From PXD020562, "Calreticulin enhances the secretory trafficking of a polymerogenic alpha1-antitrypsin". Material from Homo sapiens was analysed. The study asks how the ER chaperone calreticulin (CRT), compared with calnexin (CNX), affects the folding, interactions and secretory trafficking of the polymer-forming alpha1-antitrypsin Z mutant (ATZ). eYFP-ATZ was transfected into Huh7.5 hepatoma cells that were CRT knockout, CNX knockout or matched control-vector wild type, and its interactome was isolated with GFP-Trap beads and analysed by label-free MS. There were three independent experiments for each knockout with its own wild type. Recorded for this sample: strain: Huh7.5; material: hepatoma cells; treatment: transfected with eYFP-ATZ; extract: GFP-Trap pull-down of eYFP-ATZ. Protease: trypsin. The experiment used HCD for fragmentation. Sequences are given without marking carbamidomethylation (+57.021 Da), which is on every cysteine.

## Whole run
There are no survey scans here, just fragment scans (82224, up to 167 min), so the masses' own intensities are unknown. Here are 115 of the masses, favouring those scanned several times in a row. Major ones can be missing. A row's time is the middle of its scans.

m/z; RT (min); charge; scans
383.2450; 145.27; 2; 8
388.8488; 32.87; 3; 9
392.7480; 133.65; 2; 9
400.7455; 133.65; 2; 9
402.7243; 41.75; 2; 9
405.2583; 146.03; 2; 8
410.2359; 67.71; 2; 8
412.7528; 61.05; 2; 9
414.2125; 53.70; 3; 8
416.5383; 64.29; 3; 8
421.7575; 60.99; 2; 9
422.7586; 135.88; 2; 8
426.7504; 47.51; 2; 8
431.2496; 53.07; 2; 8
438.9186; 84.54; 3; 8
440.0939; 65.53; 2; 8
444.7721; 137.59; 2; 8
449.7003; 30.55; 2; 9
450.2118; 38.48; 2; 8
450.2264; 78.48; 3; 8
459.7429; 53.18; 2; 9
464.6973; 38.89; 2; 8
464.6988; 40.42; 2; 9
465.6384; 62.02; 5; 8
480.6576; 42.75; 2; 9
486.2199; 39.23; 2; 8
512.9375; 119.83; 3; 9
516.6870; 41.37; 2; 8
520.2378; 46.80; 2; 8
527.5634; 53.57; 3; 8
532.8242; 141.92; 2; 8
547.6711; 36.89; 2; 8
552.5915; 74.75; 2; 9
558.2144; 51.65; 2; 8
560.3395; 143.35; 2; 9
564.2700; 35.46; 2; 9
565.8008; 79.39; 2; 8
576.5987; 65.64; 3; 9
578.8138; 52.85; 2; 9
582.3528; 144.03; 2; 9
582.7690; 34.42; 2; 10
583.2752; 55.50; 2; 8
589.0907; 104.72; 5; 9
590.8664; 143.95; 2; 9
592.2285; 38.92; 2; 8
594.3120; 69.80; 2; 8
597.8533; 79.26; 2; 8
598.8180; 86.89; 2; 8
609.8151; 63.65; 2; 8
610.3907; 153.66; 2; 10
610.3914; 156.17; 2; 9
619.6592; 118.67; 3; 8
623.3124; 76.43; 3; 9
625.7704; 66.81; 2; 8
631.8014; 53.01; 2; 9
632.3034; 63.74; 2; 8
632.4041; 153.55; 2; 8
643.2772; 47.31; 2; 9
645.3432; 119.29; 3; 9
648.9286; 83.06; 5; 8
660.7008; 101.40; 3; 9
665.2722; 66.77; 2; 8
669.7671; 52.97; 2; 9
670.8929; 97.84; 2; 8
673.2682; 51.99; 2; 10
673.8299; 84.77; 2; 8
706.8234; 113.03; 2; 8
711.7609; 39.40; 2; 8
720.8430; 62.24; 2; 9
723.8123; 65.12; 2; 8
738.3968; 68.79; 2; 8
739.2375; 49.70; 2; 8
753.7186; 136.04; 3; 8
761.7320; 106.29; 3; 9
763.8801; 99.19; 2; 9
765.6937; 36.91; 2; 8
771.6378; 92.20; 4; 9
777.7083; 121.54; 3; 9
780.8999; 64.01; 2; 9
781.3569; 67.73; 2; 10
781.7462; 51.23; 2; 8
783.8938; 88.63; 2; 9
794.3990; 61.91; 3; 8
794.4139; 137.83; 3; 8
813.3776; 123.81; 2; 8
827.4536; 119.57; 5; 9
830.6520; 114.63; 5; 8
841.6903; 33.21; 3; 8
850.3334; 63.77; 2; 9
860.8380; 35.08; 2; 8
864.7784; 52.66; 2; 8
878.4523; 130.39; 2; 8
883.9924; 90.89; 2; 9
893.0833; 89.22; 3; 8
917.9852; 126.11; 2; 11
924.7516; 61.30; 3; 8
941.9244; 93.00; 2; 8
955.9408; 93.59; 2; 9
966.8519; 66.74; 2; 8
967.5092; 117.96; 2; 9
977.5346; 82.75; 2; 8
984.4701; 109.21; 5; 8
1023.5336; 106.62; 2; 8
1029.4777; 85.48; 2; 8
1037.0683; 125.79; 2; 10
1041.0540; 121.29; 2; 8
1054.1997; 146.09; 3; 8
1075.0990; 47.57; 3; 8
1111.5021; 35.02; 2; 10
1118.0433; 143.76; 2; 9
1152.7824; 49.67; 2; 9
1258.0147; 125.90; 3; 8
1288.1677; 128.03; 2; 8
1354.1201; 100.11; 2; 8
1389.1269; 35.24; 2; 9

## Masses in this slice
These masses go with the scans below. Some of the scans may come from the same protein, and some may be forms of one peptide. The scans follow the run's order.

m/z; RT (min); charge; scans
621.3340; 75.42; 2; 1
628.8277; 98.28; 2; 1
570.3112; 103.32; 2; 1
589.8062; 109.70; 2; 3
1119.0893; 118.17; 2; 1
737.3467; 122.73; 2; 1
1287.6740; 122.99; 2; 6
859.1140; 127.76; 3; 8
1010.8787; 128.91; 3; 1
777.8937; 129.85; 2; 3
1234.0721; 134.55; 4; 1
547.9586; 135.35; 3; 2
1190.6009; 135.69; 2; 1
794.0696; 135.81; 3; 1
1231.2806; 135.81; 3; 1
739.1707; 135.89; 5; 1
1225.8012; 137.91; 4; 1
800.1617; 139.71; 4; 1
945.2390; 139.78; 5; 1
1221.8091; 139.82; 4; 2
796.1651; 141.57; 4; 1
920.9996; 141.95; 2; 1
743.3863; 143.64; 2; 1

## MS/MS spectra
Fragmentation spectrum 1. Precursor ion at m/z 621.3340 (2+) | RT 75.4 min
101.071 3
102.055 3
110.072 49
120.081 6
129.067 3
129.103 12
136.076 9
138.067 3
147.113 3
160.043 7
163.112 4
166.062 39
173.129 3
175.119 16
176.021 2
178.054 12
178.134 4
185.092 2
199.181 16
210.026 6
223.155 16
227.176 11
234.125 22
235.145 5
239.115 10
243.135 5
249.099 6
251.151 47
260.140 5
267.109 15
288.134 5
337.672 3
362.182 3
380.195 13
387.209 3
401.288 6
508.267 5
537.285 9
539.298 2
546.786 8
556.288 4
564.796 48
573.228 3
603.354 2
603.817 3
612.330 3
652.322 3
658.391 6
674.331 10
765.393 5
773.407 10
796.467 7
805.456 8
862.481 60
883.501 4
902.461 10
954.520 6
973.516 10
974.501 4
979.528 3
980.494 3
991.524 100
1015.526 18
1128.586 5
Ion assignments:
| m/z | ion |
|---|---|
| 101.071 | immonium Q |
| 102.055 | immonium E |
| 110.072 | immonium H |
| 120.081 | immonium F |
| 175.119 | y1 |
| 199.181 | internal-LL-CO |
| 223.155 | a2 |
| 227.176 | internal-LL |
| 239.115 | internal-HE-CO |
| 243.135 | internal-EL |
| 249.099 | internal-HE-H2O |
| 251.151 | b2 |
| 267.109 | internal-HE |
| 362.182 | b3-H2O |
| 380.195 | b3 |
| 401.288 | y3 |
| 556.288 | y9-NH3^2+ |
| 564.796 | y9^2+ |
| 612.330 | precursor-H2O^2+ |
| 658.391 | y5 |
| 805.456 | y6 |
| 862.481 | y7 |
| 973.516 | y8-H2O |
| 974.501 | y8-NH3 |
| 991.524 | y8 |
| 1128.586 | y9 |
Assignment: IHEGFQELLR (almost certain)
From: Alpha-1-antitrypsin (SERPINA1, P01009)

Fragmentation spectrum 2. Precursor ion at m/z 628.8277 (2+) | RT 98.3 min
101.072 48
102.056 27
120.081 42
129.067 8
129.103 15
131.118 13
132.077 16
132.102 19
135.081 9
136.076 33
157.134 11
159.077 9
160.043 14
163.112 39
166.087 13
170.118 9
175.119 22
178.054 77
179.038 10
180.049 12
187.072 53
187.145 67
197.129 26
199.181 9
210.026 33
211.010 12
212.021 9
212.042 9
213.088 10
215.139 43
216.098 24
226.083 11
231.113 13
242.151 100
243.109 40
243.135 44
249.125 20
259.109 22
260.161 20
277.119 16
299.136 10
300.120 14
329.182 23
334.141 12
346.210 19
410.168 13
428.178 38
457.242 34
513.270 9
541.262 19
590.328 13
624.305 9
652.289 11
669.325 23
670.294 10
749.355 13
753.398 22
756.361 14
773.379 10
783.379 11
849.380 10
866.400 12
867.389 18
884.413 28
Ion assignments:
| m/z | ion |
|---|---|
| 101.072 | immonium Q |
| 132.102 | y1 |
| 187.145 | a2 |
| 197.129 | b2-H2O |
| 215.139 | b2 |
| 242.151 | y2-H2O |
| 243.135 | y2-NH3 |
| 260.161 | y2 |
| 300.120 | internal-PDS |
| 329.182 | b3 |
| 428.178 | internal-QPDS |
| 457.242 | b4 |
| 541.262 | internal-PDSQL |
| 652.289 | b6-NH3 |
| 669.325 | b6 |
| 756.361 | b7 |
| 866.400 | b8-H2O |
| 867.389 | b8-NH3 |
| 884.413 | b8 |
Assignment: TLNQPDSQLQL (almost certain)
From: Alpha-1-antitrypsin (SERPINA1, P01009)

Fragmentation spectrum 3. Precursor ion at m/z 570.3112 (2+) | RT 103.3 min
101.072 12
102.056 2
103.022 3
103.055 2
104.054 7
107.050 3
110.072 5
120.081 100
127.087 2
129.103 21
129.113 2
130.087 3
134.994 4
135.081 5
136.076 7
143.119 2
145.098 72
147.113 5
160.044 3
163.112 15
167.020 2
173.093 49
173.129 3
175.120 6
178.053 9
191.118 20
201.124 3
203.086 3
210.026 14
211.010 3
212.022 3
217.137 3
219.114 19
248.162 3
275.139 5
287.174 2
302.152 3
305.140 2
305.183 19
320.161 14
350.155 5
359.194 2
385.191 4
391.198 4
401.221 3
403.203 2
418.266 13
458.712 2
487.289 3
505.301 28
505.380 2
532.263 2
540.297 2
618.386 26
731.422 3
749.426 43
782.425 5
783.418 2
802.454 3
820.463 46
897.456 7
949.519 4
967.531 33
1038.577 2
Ion assignments:
| m/z | ion |
|---|---|
| 104.054 | immonium M |
| 120.081 | immonium F |
| 129.103 | y1-H2O |
| 130.087 | y1-NH3 |
| 145.098 | a2 |
| 147.113 | y1 |
| 173.093 | b2 |
| 173.129 | internal-LS-CO |
| 191.118 | internal-AF-CO |
| 201.124 | internal-LS |
| 203.086 | internal-AM |
| 219.114 | internal-AF |
| 248.162 | y2 |
| 287.174 | y3-H2O |
| 302.152 | b3-H2O |
| 305.183 | y3 |
| 320.161 | b3 |
| 350.155 | internal-FAM |
| 359.194 | internal-SLGT |
| 391.198 | b4 |
| 403.203 | internal-AMLS |
| 418.266 | y4 |
| 487.289 | y5-H2O |
| 505.301 | y5 |
| 618.386 | y6 |
| 731.422 | y7-H2O |
| 749.426 | y7 |
| 802.454 | y8-H2O |
| 820.463 | y8 |
| 949.519 | y9-H2O |
| 967.531 | y9 |
| 1038.577 | y10 |
Assignment: TAFAMLSLGTK (almost certain)
From: Alpha-1-antitrypsin (SERPINA1, P01009)

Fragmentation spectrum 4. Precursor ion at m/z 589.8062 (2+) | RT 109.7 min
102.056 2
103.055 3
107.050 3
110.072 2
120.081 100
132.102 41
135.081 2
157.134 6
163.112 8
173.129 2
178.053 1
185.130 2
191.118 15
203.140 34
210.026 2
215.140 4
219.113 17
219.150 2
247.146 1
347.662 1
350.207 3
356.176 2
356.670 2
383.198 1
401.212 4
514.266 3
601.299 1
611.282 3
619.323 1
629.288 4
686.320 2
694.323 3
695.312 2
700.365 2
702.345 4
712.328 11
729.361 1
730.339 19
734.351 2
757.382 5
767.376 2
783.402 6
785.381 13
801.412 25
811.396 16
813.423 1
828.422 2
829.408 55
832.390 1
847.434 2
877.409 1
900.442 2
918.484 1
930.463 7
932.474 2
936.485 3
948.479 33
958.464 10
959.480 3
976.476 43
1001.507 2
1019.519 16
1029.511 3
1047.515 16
Ion assignments:
| m/z | ion |
|---|---|
| 102.056 | a1 |
| 120.081 | immonium F |
| 132.102 | y1 |
| 185.130 | y2-H2O |
| 191.118 | internal-FA-CO |
| 203.140 | y2 |
| 215.140 | a2 |
| 219.113 | internal-FA |
| 219.150 | internal-VF-CO |
| 247.146 | internal-VF |
| 350.207 | y3 |
| 356.670 | b6-H2O^2+ |
| 514.266 | b4 |
| 601.299 | a5 |
| 611.282 | b5-H2O |
| 629.288 | b5 |
| 702.345 | a6 |
| 712.328 | b6-H2O |
| 730.339 | b6 |
| 801.412 | a7 |
| 811.396 | b7-H2O |
| 829.408 | b7 |
| 936.485 | y8 |
| 948.479 | a8 |
| 958.464 | b8-H2O |
| 976.476 | b8 |
| 1019.519 | a9 |
| 1029.511 | b9-H2O |
| 1047.515 | b9 |
Assignment: ELDRDTVFAL (almost certain)
From: Alpha-1-antitrypsin (SERPINA1, P01009)

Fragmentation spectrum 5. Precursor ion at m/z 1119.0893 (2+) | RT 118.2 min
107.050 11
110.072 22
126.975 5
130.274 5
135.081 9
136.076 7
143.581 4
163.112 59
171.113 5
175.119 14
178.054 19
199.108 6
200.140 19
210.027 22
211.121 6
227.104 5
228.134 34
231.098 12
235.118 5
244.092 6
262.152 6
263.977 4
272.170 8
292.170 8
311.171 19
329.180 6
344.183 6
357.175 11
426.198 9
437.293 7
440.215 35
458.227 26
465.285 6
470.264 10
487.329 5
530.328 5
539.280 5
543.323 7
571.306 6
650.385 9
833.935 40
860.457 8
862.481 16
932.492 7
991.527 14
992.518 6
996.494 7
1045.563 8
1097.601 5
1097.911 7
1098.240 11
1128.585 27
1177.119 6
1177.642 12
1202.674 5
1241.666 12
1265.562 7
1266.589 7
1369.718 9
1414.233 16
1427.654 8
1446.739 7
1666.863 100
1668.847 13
Against scan 1, this peptide measures about 995.51 Da heavier. Recurring here: that scan's y1, y7, y8 and y9.
Ion assignments:
| m/z | ion |
|---|---|
| 110.072 | immonium H |
| 175.119 | y1 |
| 199.108 | internal-PE-CO |
| 200.140 | a2 |
| 227.104 | internal-PE |
| 228.134 | b2 |
| 231.098 | internal-TE |
| 311.171 | b3-H2O |
| 329.180 | b3 |
| 344.183 | internal-LTE |
| 426.198 | internal-PEAQ |
| 440.215 | b4-H2O |
| 458.227 | b4 |
| 530.328 | y4 |
| 539.280 | internal-PEAQI |
| 571.306 | b5 |
| 833.935 | y14^2+ |
| 862.481 | y7 |
| 991.527 | y8 |
| 996.494 | b9 |
| 1128.585 | y9 |
| 1241.666 | y10 |
| 1369.718 | y11 |
| 1666.863 | y14 |
Assignment: NLTEIPEAQIHEGFQELLR (highly likely)
From: Alpha-1-antitrypsin (SERPINA1, P01009)

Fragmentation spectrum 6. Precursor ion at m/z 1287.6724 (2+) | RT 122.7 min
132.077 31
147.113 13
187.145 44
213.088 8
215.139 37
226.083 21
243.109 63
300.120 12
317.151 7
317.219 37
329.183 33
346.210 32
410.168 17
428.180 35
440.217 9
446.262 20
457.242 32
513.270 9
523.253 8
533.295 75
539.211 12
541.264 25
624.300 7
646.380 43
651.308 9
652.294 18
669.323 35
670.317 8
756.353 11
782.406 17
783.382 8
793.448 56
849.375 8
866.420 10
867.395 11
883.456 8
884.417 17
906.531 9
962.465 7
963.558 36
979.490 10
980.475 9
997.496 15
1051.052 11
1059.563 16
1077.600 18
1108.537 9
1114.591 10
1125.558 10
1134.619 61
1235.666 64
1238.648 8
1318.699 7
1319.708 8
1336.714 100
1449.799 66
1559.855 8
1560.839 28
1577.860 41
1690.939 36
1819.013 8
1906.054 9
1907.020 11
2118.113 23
Relative to scan 2, this peptide measures about 1317.69 Da heavier. The peaks in common include scan 2's b2, b3, b4, b6, b7 and b8. Shifted by that mass: that scan's y1 to 1449.799 (y14 here), y2 to 1577.860 (y15 here).
Ion assignments:
| m/z | ion |
|---|---|
| 147.113 | y1 |
| 187.145 | a2 |
| 213.088 | internal-PD |
| 215.139 | b2 |
| 243.109 | internal-NQ |
| 300.120 | internal-PDS |
| 317.219 | y3 |
| 329.183 | b3 |
| 428.180 | internal-QPDS |
| 440.217 | b4-NH3 |
| 446.262 | y4 |
| 457.242 | b4 |
| 533.295 | y5 |
| 541.264 | internal-PDSQL |
| 646.380 | y6 |
| 651.308 | b6-H2O |
| 652.294 | b6-NH3 |
| 669.323 | b6 |
| 756.353 | b7 |
| 793.448 | y7 |
| 867.395 | b8-NH3 |
| 884.417 | b8 |
| 906.531 | y8 |
| 963.558 | y9 |
| 979.490 | b9-H2O |
| 980.475 | b9-NH3 |
| 997.496 | b9 |
| 1051.052 | y20-NH3^2+ |
| 1059.563 | y20^2+ |
| 1077.600 | y10 |
| 1108.537 | b10-NH3 |
| 1114.591 | y21-H2O^2+ |
| 1125.558 | b10 |
| 1134.619 | y11 |
| 1235.666 | y12 |
| 1238.648 | b11 |
| 1318.699 | y13-H2O |
| 1319.708 | y13-H2O isotope |
| 1336.714 | y13 |
| 1449.799 | y14 |
| 1559.855 | y15-H2O |
| 1560.839 | y15-NH3 |
| 1577.860 | y15 |
| 1690.939 | y16 |
| 1819.013 | y17 |
| 2118.113 | y20 |
Assignment: TLNQPDSQLQLTTGNGLFLSEGLK (almost certain)
From: Alpha-1-antitrypsin (SERPINA1, P01009)

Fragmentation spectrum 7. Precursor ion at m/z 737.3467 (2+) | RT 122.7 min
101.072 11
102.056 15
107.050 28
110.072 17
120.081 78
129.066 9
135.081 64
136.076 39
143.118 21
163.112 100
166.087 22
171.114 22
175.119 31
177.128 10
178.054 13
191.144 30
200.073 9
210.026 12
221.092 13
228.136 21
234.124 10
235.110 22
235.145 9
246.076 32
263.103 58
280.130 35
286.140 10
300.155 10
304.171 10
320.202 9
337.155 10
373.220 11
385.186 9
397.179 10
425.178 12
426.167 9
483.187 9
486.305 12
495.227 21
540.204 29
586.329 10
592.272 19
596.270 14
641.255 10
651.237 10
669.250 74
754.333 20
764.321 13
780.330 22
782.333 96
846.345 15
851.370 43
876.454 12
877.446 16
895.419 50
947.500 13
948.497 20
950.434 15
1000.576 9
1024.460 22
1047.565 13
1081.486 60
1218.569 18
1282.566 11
Ion assignments:
| m/z | ion |
|---|---|
| 102.056 | immonium E |
| 110.072 | immonium H |
| 120.081 | immonium F |
| 166.087 | y1 |
| 263.103 | y2-NH3 |
| 280.130 | y2 |
| 300.155 | internal-LEG |
| 425.178 | b4 |
| 483.187 | internal-THDE |
| 540.204 | b5 |
| 641.255 | a6 |
| 651.237 | b6-H2O |
| 669.250 | b6 |
| 754.333 | a7 |
| 764.321 | b7-H2O |
| 782.333 | b7 |
| 895.419 | b8 |
| 1024.460 | b9 |
| 1081.486 | b10 |
Assignment: ADTHDEILEGLNF (almost certain)
From: Alpha-1-antitrypsin (SERPINA1, P01009)

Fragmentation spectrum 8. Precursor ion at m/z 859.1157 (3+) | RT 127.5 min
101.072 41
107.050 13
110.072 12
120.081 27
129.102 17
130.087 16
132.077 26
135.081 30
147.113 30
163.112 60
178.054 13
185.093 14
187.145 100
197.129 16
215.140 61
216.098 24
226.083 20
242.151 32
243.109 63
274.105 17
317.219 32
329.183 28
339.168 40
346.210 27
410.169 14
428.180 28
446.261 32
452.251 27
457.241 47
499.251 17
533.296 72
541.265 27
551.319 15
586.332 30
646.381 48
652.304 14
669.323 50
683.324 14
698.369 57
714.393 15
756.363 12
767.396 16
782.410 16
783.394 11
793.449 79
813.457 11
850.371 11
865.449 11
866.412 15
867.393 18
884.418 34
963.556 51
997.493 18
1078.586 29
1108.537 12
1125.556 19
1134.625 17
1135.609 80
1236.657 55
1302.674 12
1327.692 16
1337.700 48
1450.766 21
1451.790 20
Relative to scan 6, the neutral mass is about 1.00 Da heavier. The peaks in common include that scan's b10, y1, y3, y4, y5, y6, y7 and y9. Shifted by that mass: that scan's y10 to 1078.586, y11 to 1135.609, y12 to 1236.657, y13 to 1337.700, y14 to 1450.766.
Ion assignments:
| m/z | ion |
|---|---|
| 101.072 | immonium Q |
| 120.081 | immonium F |
| 129.102 | y1-H2O |
| 130.087 | y1-NH3 |
| 147.113 | y1 |
| 187.145 | a2 |
| 197.129 | b2-H2O |
| 215.140 | b2 |
| 216.098 | internal-SQ |
| 242.151 | internal-QL |
| 243.109 | internal-NQ |
| 274.105 | internal-TGN[Deamidated] |
| 317.219 | y3 |
| 329.183 | b3 |
| 428.180 | internal-QPDS |
| 446.261 | y4 |
| 457.241 | b4 |
| 533.296 | y5 |
| 541.265 | internal-PDSQL |
| 646.381 | y6 |
| 652.304 | b6-NH3 |
| 669.323 | b6 |
| 756.363 | b7 |
| 793.449 | y7 |
| 866.412 | b8-H2O |
| 867.393 | b8-NH3 |
| 884.418 | b8 |
| 963.556 | y9 |
| 997.493 | b9 |
| 1078.586 | y10 |
| 1108.537 | b10-NH3 |
| 1125.556 | b10 |
| 1135.609 | y11 |
| 1236.657 | y12 |
| 1337.700 | y13 |
| 1450.766 | y14 |
Assignment: TLNQPDSQLQLTTGN[Deamidated]GLFLSEGLK (almost certain)
From: Alpha-1-antitrypsin (SERPINA1, P01009)

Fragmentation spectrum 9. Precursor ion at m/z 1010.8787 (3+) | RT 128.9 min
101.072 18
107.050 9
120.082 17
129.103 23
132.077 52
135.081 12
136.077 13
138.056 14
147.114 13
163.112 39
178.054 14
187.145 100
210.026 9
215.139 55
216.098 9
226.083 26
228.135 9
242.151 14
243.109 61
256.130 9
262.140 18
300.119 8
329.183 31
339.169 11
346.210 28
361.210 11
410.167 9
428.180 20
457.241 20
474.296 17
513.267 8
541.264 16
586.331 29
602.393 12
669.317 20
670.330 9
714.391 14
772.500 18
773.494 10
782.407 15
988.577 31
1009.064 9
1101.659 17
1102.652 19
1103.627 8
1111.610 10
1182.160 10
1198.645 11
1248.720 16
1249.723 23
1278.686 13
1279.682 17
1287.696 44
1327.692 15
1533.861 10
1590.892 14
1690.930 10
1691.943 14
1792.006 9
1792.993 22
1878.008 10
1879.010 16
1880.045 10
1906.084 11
Relative to scan 8, the neutral mass is about 455.29 Da heavier. The peaks in common include that scan's b2, b3, b4, b6 and y1. Moved by the same mass: that scan's y3 to 772.500 (y7 here), y5 to 988.577 (y9 here), y6 to 1101.659 (y10 here), y7 to 1248.720 (y11 here), y10 to 1533.861 (y14 here).
Ion assignments:
| m/z | ion |
|---|---|
| 101.072 | immonium Q |
| 120.082 | immonium F |
| 129.103 | y1-H2O |
| 147.114 | y1 |
| 187.145 | a2 |
| 215.139 | b2 |
| 216.098 | internal-SQ |
| 228.135 | internal-LN |
| 242.151 | internal-QL |
| 243.109 | internal-NQ |
| 262.140 | y2 |
| 300.119 | internal-PDS |
| 329.183 | b3 |
| 361.210 | y3 |
| 428.180 | internal-QPDS |
| 457.241 | b4 |
| 474.296 | y4 |
| 541.264 | internal-PDSQL |
| 602.393 | y5 |
| 669.317 | b6 |
| 772.500 | y7 |
| 988.577 | y9 |
| 1009.064 | y19-NH3^2+ |
| 1101.659 | y10 |
| 1248.720 | y11 |
| 1249.723 | y11 isotope |
| 1278.686 | y24-H2O^2+ |
| 1287.696 | y24^2+ |
| 1533.861 | y14 |
| 1590.892 | y15 |
| 1691.943 | y16 |
| 1792.993 | y17 |
| 1906.084 | y18 |
Assignment: TLNQPDSQLQLTTGN[Deamidated]GLFLSEGLKLVDK (highly likely)
From: Alpha-1-antitrypsin (SERPINA1, P01009)

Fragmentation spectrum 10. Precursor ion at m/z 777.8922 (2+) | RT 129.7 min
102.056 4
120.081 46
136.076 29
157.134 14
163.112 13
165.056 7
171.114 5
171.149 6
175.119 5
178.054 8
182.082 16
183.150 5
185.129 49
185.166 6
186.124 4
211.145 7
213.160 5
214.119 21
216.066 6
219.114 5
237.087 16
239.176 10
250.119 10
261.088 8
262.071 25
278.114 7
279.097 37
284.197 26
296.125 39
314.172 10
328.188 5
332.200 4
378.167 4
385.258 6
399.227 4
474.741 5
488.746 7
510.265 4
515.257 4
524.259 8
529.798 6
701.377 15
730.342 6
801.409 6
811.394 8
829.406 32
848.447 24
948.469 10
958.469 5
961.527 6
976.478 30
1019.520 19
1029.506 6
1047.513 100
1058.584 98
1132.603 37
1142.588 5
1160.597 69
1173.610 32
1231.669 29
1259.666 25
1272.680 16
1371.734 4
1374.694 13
Against scan 4, the neutral mass is about 376.17 Da heavier. The peaks in common include that scan's b6, b7, b8 and b9.
Ion assignments:
| m/z | ion |
|---|---|
| 102.056 | a1 |
| 120.081 | immonium F |
| 136.076 | immonium Y |
| 157.134 | internal-AL-CO |
| 182.082 | y1 |
| 185.129 | internal-AL |
| 185.166 | internal-LV-CO |
| 186.124 | internal-VN-CO |
| 213.160 | internal-LV |
| 214.119 | internal-VN |
| 219.114 | internal-FA |
| 278.114 | y2-H2O |
| 279.097 | y2-NH3 |
| 284.197 | internal-ALV |
| 296.125 | y2 |
| 332.200 | internal-FAL |
| 378.167 | y3-NH3 |
| 488.746 | b8^2+ |
| 515.257 | b9-H2O^2+ |
| 524.259 | b9^2+ |
| 730.342 | b6 |
| 801.409 | a7 |
| 811.394 | b7-H2O |
| 829.406 | b7 |
| 958.469 | b8-H2O |
| 976.478 | b8 |
| 1019.520 | a9 |
| 1029.506 | b9-H2O |
| 1047.513 | b9 |
| 1132.603 | a10 |
| 1142.588 | b10-H2O |
| 1160.597 | b10 |
| 1231.669 | a11 |
| 1259.666 | b11 |
Assignment: ELDRDTVFALVNY (almost certain)
From: Alpha-1-antitrypsin (SERPINA1, P01009)

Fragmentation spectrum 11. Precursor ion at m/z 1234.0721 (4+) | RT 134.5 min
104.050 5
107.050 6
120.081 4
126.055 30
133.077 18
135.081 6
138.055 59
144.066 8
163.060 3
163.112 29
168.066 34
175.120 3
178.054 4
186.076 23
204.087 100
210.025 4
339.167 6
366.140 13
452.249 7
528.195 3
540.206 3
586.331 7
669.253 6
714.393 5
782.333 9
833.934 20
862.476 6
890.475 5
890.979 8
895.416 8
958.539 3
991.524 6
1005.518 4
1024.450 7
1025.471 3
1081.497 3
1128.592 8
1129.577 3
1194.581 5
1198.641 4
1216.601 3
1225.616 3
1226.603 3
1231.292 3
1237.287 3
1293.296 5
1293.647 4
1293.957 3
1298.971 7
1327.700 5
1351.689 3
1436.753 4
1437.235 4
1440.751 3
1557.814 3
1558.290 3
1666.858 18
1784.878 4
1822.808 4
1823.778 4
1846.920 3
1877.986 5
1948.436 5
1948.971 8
Ion assignments:
| m/z | ion |
|---|---|
| 120.081 | immonium F |
| 138.055 | ox HexNAc fragment |
| 144.066 | ox HexNAc fragment |
| 168.066 | ox HexNAc-2H2O |
| 175.120 | y1 |
| 186.076 | ox HexNAc-H2O |
| 204.087 | ox HexNAc |
| 366.140 | ox HexHexNAc |
| 528.195 | ox Hex2HexNAc |
| 540.206 | b5 |
| 669.253 | b6 |
| 782.333 | b7 |
| 833.934 | y14^2+ |
| 862.476 | y7 |
| 890.475 | y15^2+ |
| 890.979 | y15^2+ isotope |
| 895.416 | b8 |
| 991.524 | y8 |
| 1005.518 | y17^2+ |
| 1024.450 | b9 |
| 1081.497 | b10 |
| 1128.592 | y9 |
| 1194.581 | b11 |
| 1231.292 | Y0^3+ |
| 1298.971 | Y1^3+ |
| 1440.751 | y12 |
| 1666.858 | y14 |
Assignment: ADTHDEILEGLNFNLTEIPEAQIHEGFQELLR plus an N-glycan near 1241 Da; its composition is open (highly likely)
From: Alpha-1-antitrypsin (SERPINA1, P01009)

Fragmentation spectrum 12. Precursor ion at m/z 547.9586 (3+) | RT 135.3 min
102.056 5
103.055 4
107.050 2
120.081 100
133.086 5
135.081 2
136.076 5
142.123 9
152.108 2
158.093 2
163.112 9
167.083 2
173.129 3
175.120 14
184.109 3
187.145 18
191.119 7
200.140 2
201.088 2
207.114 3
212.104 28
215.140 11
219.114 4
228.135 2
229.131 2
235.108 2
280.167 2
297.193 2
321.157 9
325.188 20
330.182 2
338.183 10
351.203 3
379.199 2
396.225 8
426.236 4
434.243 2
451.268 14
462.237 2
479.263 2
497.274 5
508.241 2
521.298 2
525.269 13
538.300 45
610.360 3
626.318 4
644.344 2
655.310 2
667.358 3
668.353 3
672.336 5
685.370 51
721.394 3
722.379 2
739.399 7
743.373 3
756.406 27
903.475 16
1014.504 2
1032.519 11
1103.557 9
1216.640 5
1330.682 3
Ion assignments:
| m/z | ion |
|---|---|
| 102.056 | immonium E |
| 120.081 | immonium F |
| 136.076 | immonium Y |
| 158.093 | y1-NH3 |
| 175.120 | y1 |
| 184.109 | internal-PN-CO |
| 187.145 | a2 |
| 191.119 | internal-FA-CO |
| 200.140 | internal-NL-CO |
| 201.088 | internal-AE |
| 207.114 | internal-FS-CO |
| 212.104 | internal-PN |
| 215.140 | b2 |
| 219.114 | internal-FA |
| 228.135 | internal-NL |
| 235.108 | internal-FS |
| 321.157 | y2-NH3 |
| 325.188 | internal-PNL |
| 338.183 | y2 |
| 396.225 | internal-PNLA |
| 426.236 | b4 |
| 434.243 | y3-NH3 |
| 451.268 | y3 |
| 525.269 | internal-PNLAE |
| 538.300 | y4 |
| 610.360 | b6 |
| 667.358 | y5-H2O |
| 672.336 | internal-PNLAEF |
| 685.370 | y5 |
| 721.394 | b7-H2O |
| 722.379 | b7-NH3 |
| 739.399 | b7 |
| 756.406 | y6 |
| 903.475 | y7 |
| 1014.504 | y8-H2O |
| 1032.519 | y8 |
| 1103.557 | y9 |
| 1216.640 | y10 |
| 1330.682 | y11 |
Assignment: ITPNLAEFAFSLYR (almost certain)
From: Alpha-1-antitrypsin (SERPINA1, P01009)

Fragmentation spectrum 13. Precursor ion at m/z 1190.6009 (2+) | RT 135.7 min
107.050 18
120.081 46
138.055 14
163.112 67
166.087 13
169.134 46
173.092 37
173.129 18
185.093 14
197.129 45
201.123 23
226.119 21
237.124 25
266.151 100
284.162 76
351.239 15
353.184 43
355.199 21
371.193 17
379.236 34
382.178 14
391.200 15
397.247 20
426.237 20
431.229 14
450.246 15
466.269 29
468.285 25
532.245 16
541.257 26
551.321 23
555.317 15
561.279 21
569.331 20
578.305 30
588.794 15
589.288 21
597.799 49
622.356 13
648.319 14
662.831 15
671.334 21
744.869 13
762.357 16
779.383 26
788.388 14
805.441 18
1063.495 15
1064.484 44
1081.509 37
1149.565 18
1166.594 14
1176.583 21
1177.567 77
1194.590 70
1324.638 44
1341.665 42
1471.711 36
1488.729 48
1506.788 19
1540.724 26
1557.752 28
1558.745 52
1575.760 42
Ion assignments:
| m/z | ion |
|---|---|
| 120.081 | immonium F |
| 166.087 | y1 |
| 169.134 | internal-PV-CO |
| 173.092 | internal-AT |
| 173.129 | internal-SI-CO |
| 185.093 | internal-SP |
| 197.129 | internal-PV |
| 201.123 | internal-SI |
| 237.124 | y2 |
| 266.151 | internal-SPV-H2O |
| 284.162 | internal-SPV |
| 371.193 | internal-SPVS |
| 382.178 | internal-FFS |
| 391.200 | y4-H2O |
| 397.247 | internal-PVSI |
| 431.229 | internal-FSPV |
| 450.246 | b4 |
| 468.285 | internal-PVSIA |
| 561.279 | b5-NH3 |
| 569.331 | internal-PVSIAT |
| 578.305 | b5 |
| 588.794 | b11-H2O^2+ |
| 589.288 | b11-NH3^2+ |
| 597.799 | b11^2+ |
| 648.319 | b6-NH3 |
| 671.334 | b12^2+ |
| 744.869 | b13^2+ |
| 762.357 | b7-NH3 |
| 779.383 | b7 |
| 788.388 | b14^2+ |
| 805.441 | y8 |
| 1063.495 | b10-H2O |
| 1064.484 | b10-NH3 |
| 1081.509 | b10 |
| 1166.594 | a11 |
| 1176.583 | b11-H2O |
| 1177.567 | b11-NH3 |
| 1194.590 | b11 |
| 1324.638 | b12-NH3 |
| 1341.665 | b12 |
| 1471.711 | b13-NH3 |
| 1488.729 | b13 |
| 1557.752 | b14-H2O |
| 1558.745 | b14-NH3 |
| 1575.760 | b14 |
Assignment: QLAHQSNSTNIFFSPVSIATAF (highly likely)
From: Alpha-1-antitrypsin (SERPINA1, P01009)

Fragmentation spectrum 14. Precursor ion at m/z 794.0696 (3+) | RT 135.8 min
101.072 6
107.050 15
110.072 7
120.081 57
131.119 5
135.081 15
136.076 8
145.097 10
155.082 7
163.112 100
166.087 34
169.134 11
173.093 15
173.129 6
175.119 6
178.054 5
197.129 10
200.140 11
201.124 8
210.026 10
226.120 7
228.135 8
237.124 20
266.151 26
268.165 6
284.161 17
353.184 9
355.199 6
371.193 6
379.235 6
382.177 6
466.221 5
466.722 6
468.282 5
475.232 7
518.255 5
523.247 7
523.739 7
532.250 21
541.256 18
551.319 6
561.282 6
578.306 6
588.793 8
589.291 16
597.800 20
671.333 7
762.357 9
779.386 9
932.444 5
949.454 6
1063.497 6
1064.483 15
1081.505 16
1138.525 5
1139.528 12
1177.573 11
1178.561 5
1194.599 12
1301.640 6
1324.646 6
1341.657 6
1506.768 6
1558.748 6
Same neutral mass as scan 13, in a different charge state and at about the same time. Shared peaks include scan 13's b7, b10, b11, b11^2+, b12, b12^2+, y1 and y2.
Ion assignments:
| m/z | ion |
|---|---|
| 101.072 | a1 |
| 110.072 | immonium H |
| 120.081 | immonium F |
| 145.097 | internal-AT-CO |
| 155.082 | internal-AT-H2O |
| 166.087 | y1 |
| 169.134 | internal-PV-CO |
| 173.093 | internal-AT |
| 173.129 | internal-SI-CO |
| 197.129 | internal-PV |
| 200.140 | internal-NI-CO |
| 201.124 | internal-SI |
| 228.135 | internal-NI |
| 237.124 | y2 |
| 266.151 | internal-SPV-H2O |
| 284.161 | internal-SPV |
| 371.193 | internal-SPVS |
| 382.177 | internal-FFS |
| 468.282 | internal-PVSIA |
| 475.232 | b9-H2O^2+ |
| 532.250 | b10-H2O^2+ |
| 541.256 | b10^2+ |
| 561.282 | b5-NH3 |
| 578.306 | b5 |
| 588.793 | b11-H2O^2+ |
| 589.291 | b11-NH3^2+ |
| 597.800 | b11^2+ |
| 671.333 | b12^2+ |
| 762.357 | b7-NH3 |
| 779.386 | b7 |
| 949.454 | b9-H2O |
| 1063.497 | b10-H2O |
| 1064.483 | b10-NH3 |
| 1081.505 | b10 |
| 1177.573 | b11-NH3 |
| 1194.599 | b11 |
| 1341.657 | b12 |
Assignment: QLAHQSNSTNIFFSPVSIATAF (highly likely)
From: Alpha-1-antitrypsin (SERPINA1, P01009)

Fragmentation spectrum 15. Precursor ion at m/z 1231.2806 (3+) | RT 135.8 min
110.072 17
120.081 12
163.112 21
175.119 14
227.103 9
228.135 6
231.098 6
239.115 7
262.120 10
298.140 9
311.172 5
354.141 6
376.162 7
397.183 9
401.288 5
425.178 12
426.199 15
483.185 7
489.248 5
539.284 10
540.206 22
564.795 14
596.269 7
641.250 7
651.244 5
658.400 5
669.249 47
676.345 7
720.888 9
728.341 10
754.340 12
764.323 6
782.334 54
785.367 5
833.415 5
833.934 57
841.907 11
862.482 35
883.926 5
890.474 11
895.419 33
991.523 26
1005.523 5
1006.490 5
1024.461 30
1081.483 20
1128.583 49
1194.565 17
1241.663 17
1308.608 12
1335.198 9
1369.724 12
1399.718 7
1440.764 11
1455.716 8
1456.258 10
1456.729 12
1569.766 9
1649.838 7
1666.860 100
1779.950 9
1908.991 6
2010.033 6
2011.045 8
Relative to scan 5, the neutral mass is about 1454.66 Da heavier. Shared peaks include scan 5's y1, y7, y8, y9, y10, y11, y14 and y14^2+.
Ion assignments:
| m/z | ion |
|---|---|
| 110.072 | immonium H |
| 120.081 | immonium F |
| 175.119 | y1 |
| 227.103 | internal-PE |
| 228.135 | internal-LN |
| 231.098 | internal-TE |
| 239.115 | internal-TH |
| 262.120 | internal-NF |
| 298.140 | internal-PEA |
| 354.141 | internal-DTH |
| 376.162 | internal-NFN |
| 397.183 | a4 |
| 401.288 | y3 |
| 425.178 | b4 |
| 426.199 | internal-PEAQ |
| 483.185 | internal-THDE |
| 489.248 | internal-LNFN |
| 539.284 | internal-PEAQI |
| 540.206 | b5 |
| 564.795 | y9^2+ |
| 641.250 | a6 |
| 651.244 | b6-H2O |
| 669.249 | b6 |
| 676.345 | internal-PEAQIH |
| 720.888 | y12^2+ |
| 728.341 | b13^2+ |
| 754.340 | a7 |
| 764.323 | b7-H2O |
| 782.334 | b7 |
| 785.367 | b14^2+ |
| 833.934 | y14^2+ |
| 841.907 | b15^2+ |
| 862.482 | y7 |
| 883.926 | b16-NH3^2+ |
| 890.474 | y15^2+ |
| 895.419 | b8 |
| 991.523 | y8 |
| 1005.523 | y17^2+ |
| 1024.461 | b9 |
| 1081.483 | b10 |
| 1128.583 | y9 |
| 1194.565 | b11 |
| 1241.663 | y10 |
| 1308.608 | b12 |
| 1369.724 | y11 |
| 1440.764 | y12 |
| 1649.838 | y14-NH3 |
| 1666.860 | y14 |
| 1779.950 | y15 |
| 1908.991 | y16 |
| 2010.033 | y17 |
| 2011.045 | y17 isotope |
Assignment: ADTHDEILEGLNFNLTEIPEAQIHEGFQELLR (almost certain)
From: Alpha-1-antitrypsin (SERPINA1, P01009)

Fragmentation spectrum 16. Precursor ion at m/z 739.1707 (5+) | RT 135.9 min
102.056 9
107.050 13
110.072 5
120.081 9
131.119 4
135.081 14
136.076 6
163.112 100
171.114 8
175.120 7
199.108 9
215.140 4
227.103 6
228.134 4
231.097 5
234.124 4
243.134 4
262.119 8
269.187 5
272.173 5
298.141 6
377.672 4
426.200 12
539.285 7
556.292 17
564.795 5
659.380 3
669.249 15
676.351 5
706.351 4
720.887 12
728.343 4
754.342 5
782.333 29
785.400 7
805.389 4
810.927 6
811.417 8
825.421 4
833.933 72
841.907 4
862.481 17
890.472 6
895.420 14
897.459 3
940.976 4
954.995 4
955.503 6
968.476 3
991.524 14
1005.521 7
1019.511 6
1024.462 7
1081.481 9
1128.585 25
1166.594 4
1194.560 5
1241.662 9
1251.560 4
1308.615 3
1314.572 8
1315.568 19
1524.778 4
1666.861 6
The same neutral mass as scan 15, in a different charge state and at about the same time. Shared peaks include that scan's y9, y9^2+, y10, y12^2+, y14, y14^2+, y15^2+ and y17^2+.
Ion assignments:
| m/z | ion |
|---|---|
| 102.056 | immonium E |
| 110.072 | immonium H |
| 120.081 | immonium F |
| 171.114 | internal-GL |
| 175.120 | y1 |
| 199.108 | internal-PE-CO |
| 215.140 | internal-LT |
| 227.103 | internal-PE |
| 228.134 | internal-LN |
| 231.097 | internal-TE |
| 234.124 | internal-NF-CO |
| 243.134 | internal-EI |
| 262.119 | internal-NF |
| 298.141 | internal-PEA |
| 426.200 | internal-PEAQ |
| 539.285 | internal-PEAQI |
| 556.292 | y14^3+ |
| 564.795 | y9^2+ |
| 669.249 | b6 |
| 720.887 | y12^2+ |
| 728.343 | b13^2+ |
| 754.342 | a7 |
| 782.333 | b7 |
| 785.400 | y13^2+ |
| 825.421 | y14-NH3^2+ |
| 833.933 | y14^2+ |
| 841.907 | b15^2+ |
| 862.481 | y7 |
| 890.472 | y15^2+ |
| 895.420 | b8 |
| 954.995 | y16^2+ |
| 955.503 | y16^2+ isotope |
| 991.524 | y8 |
| 1005.521 | y17^2+ |
| 1024.462 | b9 |
| 1081.481 | b10 |
| 1128.585 | y9 |
| 1194.560 | b11 |
| 1241.662 | y10 |
| 1308.615 | b12 |
| 1666.861 | y14 |
Assignment: ADTHDEILEGLNFNLTEIPEAQIHEGFQELLR (almost certain)
From: Alpha-1-antitrypsin (SERPINA1, P01009)

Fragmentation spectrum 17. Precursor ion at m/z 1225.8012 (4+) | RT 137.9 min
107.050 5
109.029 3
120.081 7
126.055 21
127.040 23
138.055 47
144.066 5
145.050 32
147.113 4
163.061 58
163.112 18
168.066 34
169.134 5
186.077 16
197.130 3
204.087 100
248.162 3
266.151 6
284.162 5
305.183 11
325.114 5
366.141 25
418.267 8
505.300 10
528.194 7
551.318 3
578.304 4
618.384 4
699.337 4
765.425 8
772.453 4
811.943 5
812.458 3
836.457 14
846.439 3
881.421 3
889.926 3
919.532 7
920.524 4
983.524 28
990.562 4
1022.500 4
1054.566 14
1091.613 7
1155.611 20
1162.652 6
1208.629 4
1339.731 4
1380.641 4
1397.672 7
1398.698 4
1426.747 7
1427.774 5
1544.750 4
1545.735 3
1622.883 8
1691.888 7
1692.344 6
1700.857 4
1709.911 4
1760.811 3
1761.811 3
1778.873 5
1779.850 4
Ion assignments: nothing assigned
Assignment: unknown

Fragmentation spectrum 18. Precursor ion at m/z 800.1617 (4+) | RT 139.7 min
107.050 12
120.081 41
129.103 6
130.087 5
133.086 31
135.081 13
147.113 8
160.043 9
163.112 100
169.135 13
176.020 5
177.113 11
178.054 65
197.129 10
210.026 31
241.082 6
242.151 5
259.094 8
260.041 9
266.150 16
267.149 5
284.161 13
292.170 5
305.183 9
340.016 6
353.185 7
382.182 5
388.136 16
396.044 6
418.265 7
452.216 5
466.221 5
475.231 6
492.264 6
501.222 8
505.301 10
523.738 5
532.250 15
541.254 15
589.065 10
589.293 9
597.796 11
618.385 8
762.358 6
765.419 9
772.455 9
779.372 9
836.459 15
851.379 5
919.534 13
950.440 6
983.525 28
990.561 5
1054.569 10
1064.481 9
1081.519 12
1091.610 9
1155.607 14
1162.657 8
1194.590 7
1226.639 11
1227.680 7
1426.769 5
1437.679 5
Against scan 13, this peptide measures about 817.43 Da heavier. Shared peaks include scan 13's b7, b10, b11 and b11^2+. Shifted by that mass: scan 13's y1 to 983.525 (y9 here), y2 to 1054.569 (y10 here).
Ion assignments:
| m/z | ion |
|---|---|
| 120.081 | immonium F |
| 129.103 | y1-H2O |
| 130.087 | y1-NH3 |
| 147.113 | y1 |
| 242.151 | b2 |
| 266.150 | internal-SPV-H2O |
| 284.161 | internal-SPV |
| 305.183 | y3 |
| 418.265 | y4 |
| 475.231 | b9-H2O^2+ |
| 492.264 | y9^2+ |
| 505.301 | y5 |
| 532.250 | b10-H2O^2+ |
| 541.254 | b10^2+ |
| 589.293 | b11-NH3^2+ |
| 597.796 | b11^2+ |
| 618.385 | y6 |
| 762.358 | b7-NH3 |
| 765.419 | y7 |
| 772.455 | y8-CH4SO |
| 779.372 | b7 |
| 836.459 | y8 |
| 950.440 | b9-NH3 |
| 983.525 | y9 |
| 990.561 | y10-CH4SO |
| 1054.569 | y10 |
| 1064.481 | b10-NH3 |
| 1081.519 | b10 |
| 1091.610 | y11-CH4SO |
| 1155.607 | y11 |
| 1162.657 | y12-CH4SO |
| 1194.590 | b11 |
| 1226.639 | y12 |
| 1426.769 | y14 |
Assignment: QLAHQSNSTNIFFSPVSIATAFAM[Oxidation]LSLGTK (almost certain)
From: Alpha-1-antitrypsin (SERPINA1, P01009)

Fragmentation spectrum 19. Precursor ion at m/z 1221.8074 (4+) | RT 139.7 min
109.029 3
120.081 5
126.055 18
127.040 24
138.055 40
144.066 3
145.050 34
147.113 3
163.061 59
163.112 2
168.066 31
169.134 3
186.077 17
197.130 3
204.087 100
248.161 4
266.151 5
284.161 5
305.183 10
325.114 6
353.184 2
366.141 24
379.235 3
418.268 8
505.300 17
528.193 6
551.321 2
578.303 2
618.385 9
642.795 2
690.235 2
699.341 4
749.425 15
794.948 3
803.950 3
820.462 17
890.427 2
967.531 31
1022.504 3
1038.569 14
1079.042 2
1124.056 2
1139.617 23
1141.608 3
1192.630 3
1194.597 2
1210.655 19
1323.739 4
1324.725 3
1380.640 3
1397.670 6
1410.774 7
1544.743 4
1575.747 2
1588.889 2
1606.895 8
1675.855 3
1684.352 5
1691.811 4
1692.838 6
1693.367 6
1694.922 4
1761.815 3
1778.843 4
Ion assignments: nothing assigned
Assignment: unassigned

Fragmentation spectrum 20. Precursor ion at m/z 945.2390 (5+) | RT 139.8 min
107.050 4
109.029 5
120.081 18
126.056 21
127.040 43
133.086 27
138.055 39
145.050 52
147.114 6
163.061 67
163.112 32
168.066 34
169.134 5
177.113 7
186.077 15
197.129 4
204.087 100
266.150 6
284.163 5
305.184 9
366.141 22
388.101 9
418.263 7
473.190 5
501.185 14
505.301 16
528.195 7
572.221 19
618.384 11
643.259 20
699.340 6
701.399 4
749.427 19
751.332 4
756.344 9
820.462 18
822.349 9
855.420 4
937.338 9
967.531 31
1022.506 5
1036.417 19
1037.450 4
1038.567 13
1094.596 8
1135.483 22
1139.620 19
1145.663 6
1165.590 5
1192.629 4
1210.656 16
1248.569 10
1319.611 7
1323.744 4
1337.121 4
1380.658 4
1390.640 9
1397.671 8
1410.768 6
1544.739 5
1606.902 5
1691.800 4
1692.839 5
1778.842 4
Ion assignments: nothing assigned
Assignment: not identified

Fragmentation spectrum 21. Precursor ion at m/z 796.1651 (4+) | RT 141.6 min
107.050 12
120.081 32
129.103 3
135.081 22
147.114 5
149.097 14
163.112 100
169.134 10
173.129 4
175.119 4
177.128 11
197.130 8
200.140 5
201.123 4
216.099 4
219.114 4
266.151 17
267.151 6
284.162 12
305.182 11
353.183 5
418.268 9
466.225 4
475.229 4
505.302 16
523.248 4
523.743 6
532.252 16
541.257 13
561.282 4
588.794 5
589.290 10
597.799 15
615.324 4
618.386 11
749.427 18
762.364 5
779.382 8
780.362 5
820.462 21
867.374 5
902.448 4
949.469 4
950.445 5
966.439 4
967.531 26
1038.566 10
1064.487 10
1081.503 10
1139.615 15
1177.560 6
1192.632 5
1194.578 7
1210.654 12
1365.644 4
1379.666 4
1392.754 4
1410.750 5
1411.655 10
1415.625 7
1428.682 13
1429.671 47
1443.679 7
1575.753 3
Against scan 18, this peptide measures about 15.99 Da lighter. The peaks in common include that scan's b10^2+, b11, b11^2+, y1, y3, y4, y5 and y6. Moved by the same mass: that scan's y7 to 749.427, y8 to 820.462, y9 to 967.531, y10 to 1038.566, y11 to 1139.615.
Ion assignments:
| m/z | ion |
|---|---|
| 120.081 | immonium F |
| 129.103 | y1-H2O |
| 147.114 | y1 |
| 169.134 | internal-PV-CO |
| 197.130 | internal-PV |
| 201.123 | y4-NH3^2+ |
| 216.099 | internal-QS |
| 219.114 | internal-AF |
| 266.151 | internal-SPV-H2O |
| 284.162 | internal-SPV |
| 305.182 | y3 |
| 418.268 | y4 |
| 475.229 | b9-H2O^2+ |
| 505.302 | y5 |
| 532.252 | b10-H2O^2+ |
| 541.257 | b10^2+ |
| 561.282 | b5-NH3 |
| 588.794 | b11-H2O^2+ |
| 589.290 | b11-NH3^2+ |
| 597.799 | b11^2+ |
| 618.386 | y6 |
| 749.427 | y7 |
| 762.364 | b7-NH3 |
| 779.382 | b7 |
| 820.462 | y8 |
| 950.445 | b9-NH3 |
| 967.531 | y9 |
| 1038.566 | y10 |
| 1064.487 | b10-NH3 |
| 1081.503 | b10 |
| 1139.615 | y11 |
| 1177.560 | b11-NH3 |
| 1192.632 | y12-H2O |
| 1194.578 | b11 |
| 1210.654 | y12 |
| 1392.754 | y14-H2O |
| 1575.753 | b14 |
Assignment: QLAHQSNSTNIFFSPVSIATAFAMLSLGTK (almost certain)
From: Alpha-1-antitrypsin (SERPINA1, P01009)

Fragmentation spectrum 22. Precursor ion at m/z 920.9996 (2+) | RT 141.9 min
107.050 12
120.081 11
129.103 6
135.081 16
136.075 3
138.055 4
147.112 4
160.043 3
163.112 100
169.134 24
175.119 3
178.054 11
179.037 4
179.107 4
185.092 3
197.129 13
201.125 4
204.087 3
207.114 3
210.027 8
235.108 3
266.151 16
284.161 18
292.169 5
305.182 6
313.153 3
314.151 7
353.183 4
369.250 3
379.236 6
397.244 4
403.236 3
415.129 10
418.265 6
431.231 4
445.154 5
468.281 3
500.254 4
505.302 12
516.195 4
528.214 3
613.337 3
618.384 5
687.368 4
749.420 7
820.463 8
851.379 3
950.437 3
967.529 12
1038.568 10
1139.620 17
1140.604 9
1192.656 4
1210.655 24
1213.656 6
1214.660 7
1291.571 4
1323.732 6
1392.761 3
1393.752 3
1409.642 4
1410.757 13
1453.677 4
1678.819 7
Compared with scan 3, the neutral mass is about 701.38 Da heavier. The peaks in common include scan 3's y3, y4, y5, y6, y7, y8, y9 and y10.
Ion assignments:
| m/z | ion |
|---|---|
| 120.081 | immonium F |
| 129.103 | y1-H2O |
| 147.112 | y1 |
| 207.114 | a2 |
| 235.108 | b2 |
| 266.151 | internal-SPV-H2O |
| 284.161 | internal-SPV |
| 305.182 | y3 |
| 314.151 | b3-H2O |
| 397.244 | internal-PVSI |
| 403.236 | a4 |
| 418.265 | y4 |
| 431.231 | b4 |
| 468.281 | internal-PVSIA |
| 500.254 | b5-H2O |
| 505.302 | y5 |
| 613.337 | b6-H2O |
| 618.384 | y6 |
| 749.420 | y7 |
| 820.463 | y8 |
| 967.529 | y9 |
| 1038.568 | y10 |
| 1139.620 | y11 |
| 1192.656 | y12-H2O |
| 1210.655 | y12 |
| 1323.732 | y13 |
| 1392.761 | y14-H2O |
| 1393.752 | y14-NH3 |
| 1410.757 | y14 |
Assignment: FSPVSIATAFAMLSLGTK (almost certain)
From: Alpha-1-antitrypsin (SERPINA1, P01009)

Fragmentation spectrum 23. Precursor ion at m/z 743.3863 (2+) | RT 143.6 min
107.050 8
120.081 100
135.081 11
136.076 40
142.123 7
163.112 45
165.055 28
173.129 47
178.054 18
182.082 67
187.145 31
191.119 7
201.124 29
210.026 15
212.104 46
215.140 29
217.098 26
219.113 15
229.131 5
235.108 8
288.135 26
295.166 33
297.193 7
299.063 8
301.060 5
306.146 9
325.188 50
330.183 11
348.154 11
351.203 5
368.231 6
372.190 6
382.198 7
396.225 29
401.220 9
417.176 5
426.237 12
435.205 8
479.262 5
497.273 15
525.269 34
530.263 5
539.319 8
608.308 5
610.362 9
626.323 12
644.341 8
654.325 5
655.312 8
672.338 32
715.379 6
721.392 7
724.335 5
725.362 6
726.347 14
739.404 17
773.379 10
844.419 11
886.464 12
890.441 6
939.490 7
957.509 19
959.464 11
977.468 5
Against scan 12, the neutral mass is about 156.10 Da lighter. Shared peaks include scan 12's b2, b4, b6 and b7. Moved by the same mass: that scan's y2 to 182.082 (y1 here), y3 to 295.166 (y2 here), y4 to 382.198 (y3 here).
Ion assignments:
| m/z | ion |
|---|---|
| 120.081 | immonium F |
| 136.076 | immonium Y |
| 182.082 | y1 |
| 187.145 | a2 |
| 215.140 | b2 |
| 288.135 | internal-AFS-H2O |
| 295.166 | y2 |
| 306.146 | internal-AFS |
| 325.188 | internal-PNL |
| 348.154 | internal-AEF |
| 382.198 | y3 |
| 396.225 | internal-PNLA |
| 426.237 | b4 |
| 525.269 | internal-PNLAE |
| 539.319 | b5 |
| 610.362 | b6 |
| 672.338 | internal-PNLAEF |
| 721.392 | b7-H2O |
| 739.404 | b7 |
| 886.464 | b8 |
| 939.490 | b9-H2O |
| 957.509 | b9 |
Assignment: ITPNLAEFAFSLY (almost certain)
From: Alpha-1-antitrypsin (SERPINA1, P01009)

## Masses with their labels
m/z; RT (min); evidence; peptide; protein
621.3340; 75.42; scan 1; IHEGFQELLR; SERPINA1
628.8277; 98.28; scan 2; TLNQPDSQLQL; SERPINA1
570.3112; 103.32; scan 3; TAFAMLSLGTK; SERPINA1
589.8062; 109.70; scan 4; ELDRDTVFAL; SERPINA1
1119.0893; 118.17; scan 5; NLTEIPEAQIHEGFQELLR; SERPINA1
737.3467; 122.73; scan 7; ADTHDEILEGLNF; SERPINA1
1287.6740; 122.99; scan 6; TLNQPDSQLQLTTGNGLFLSEGLK; SERPINA1
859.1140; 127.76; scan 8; TLNQPDSQLQLTTGN[Deamidated]GLFLSEGLK; SERPINA1
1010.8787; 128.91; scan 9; TLNQPDSQLQLTTGN[Deamidated]GLFLSEGLKLVDK; SERPINA1
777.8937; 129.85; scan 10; ELDRDTVFALVNY; SERPINA1
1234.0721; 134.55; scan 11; ADTHDEILEGLNFNLTEIPEAQIHEGFQELLR plus an N-glycan near 1241 Da; its composition is open; SERPINA1
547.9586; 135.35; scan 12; ITPNLAEFAFSLYR; SERPINA1
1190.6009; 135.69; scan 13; QLAHQSNSTNIFFSPVSIATAF; SERPINA1
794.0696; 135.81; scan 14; QLAHQSNSTNIFFSPVSIATAF; SERPINA1
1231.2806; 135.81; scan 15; ADTHDEILEGLNFNLTEIPEAQIHEGFQELLR; SERPINA1
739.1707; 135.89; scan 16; ADTHDEILEGLNFNLTEIPEAQIHEGFQELLR; SERPINA1
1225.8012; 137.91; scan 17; unlabelled; -
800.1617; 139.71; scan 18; QLAHQSNSTNIFFSPVSIATAFAM[Oxidation]LSLGTK; SERPINA1
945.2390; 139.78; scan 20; unlabelled; -
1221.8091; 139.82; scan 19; unlabelled; -
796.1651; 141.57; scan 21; QLAHQSNSTNIFFSPVSIATAFAMLSLGTK; SERPINA1
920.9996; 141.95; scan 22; FSPVSIATAFAMLSLGTK; SERPINA1
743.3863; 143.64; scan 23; ITPNLAEFAFSLY; SERPINA1

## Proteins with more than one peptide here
- Scans 1, 2, 3, 4, 5, 6, 7, 8, 9, 10, 11, 12, 13, 14, 15, 16, 18, 21, 22 and 23: 15 peptides of Alpha-1-antitrypsin (SERPINA1, P01009). These scans cover residues 50-153 and 199-211 of its 418 residues.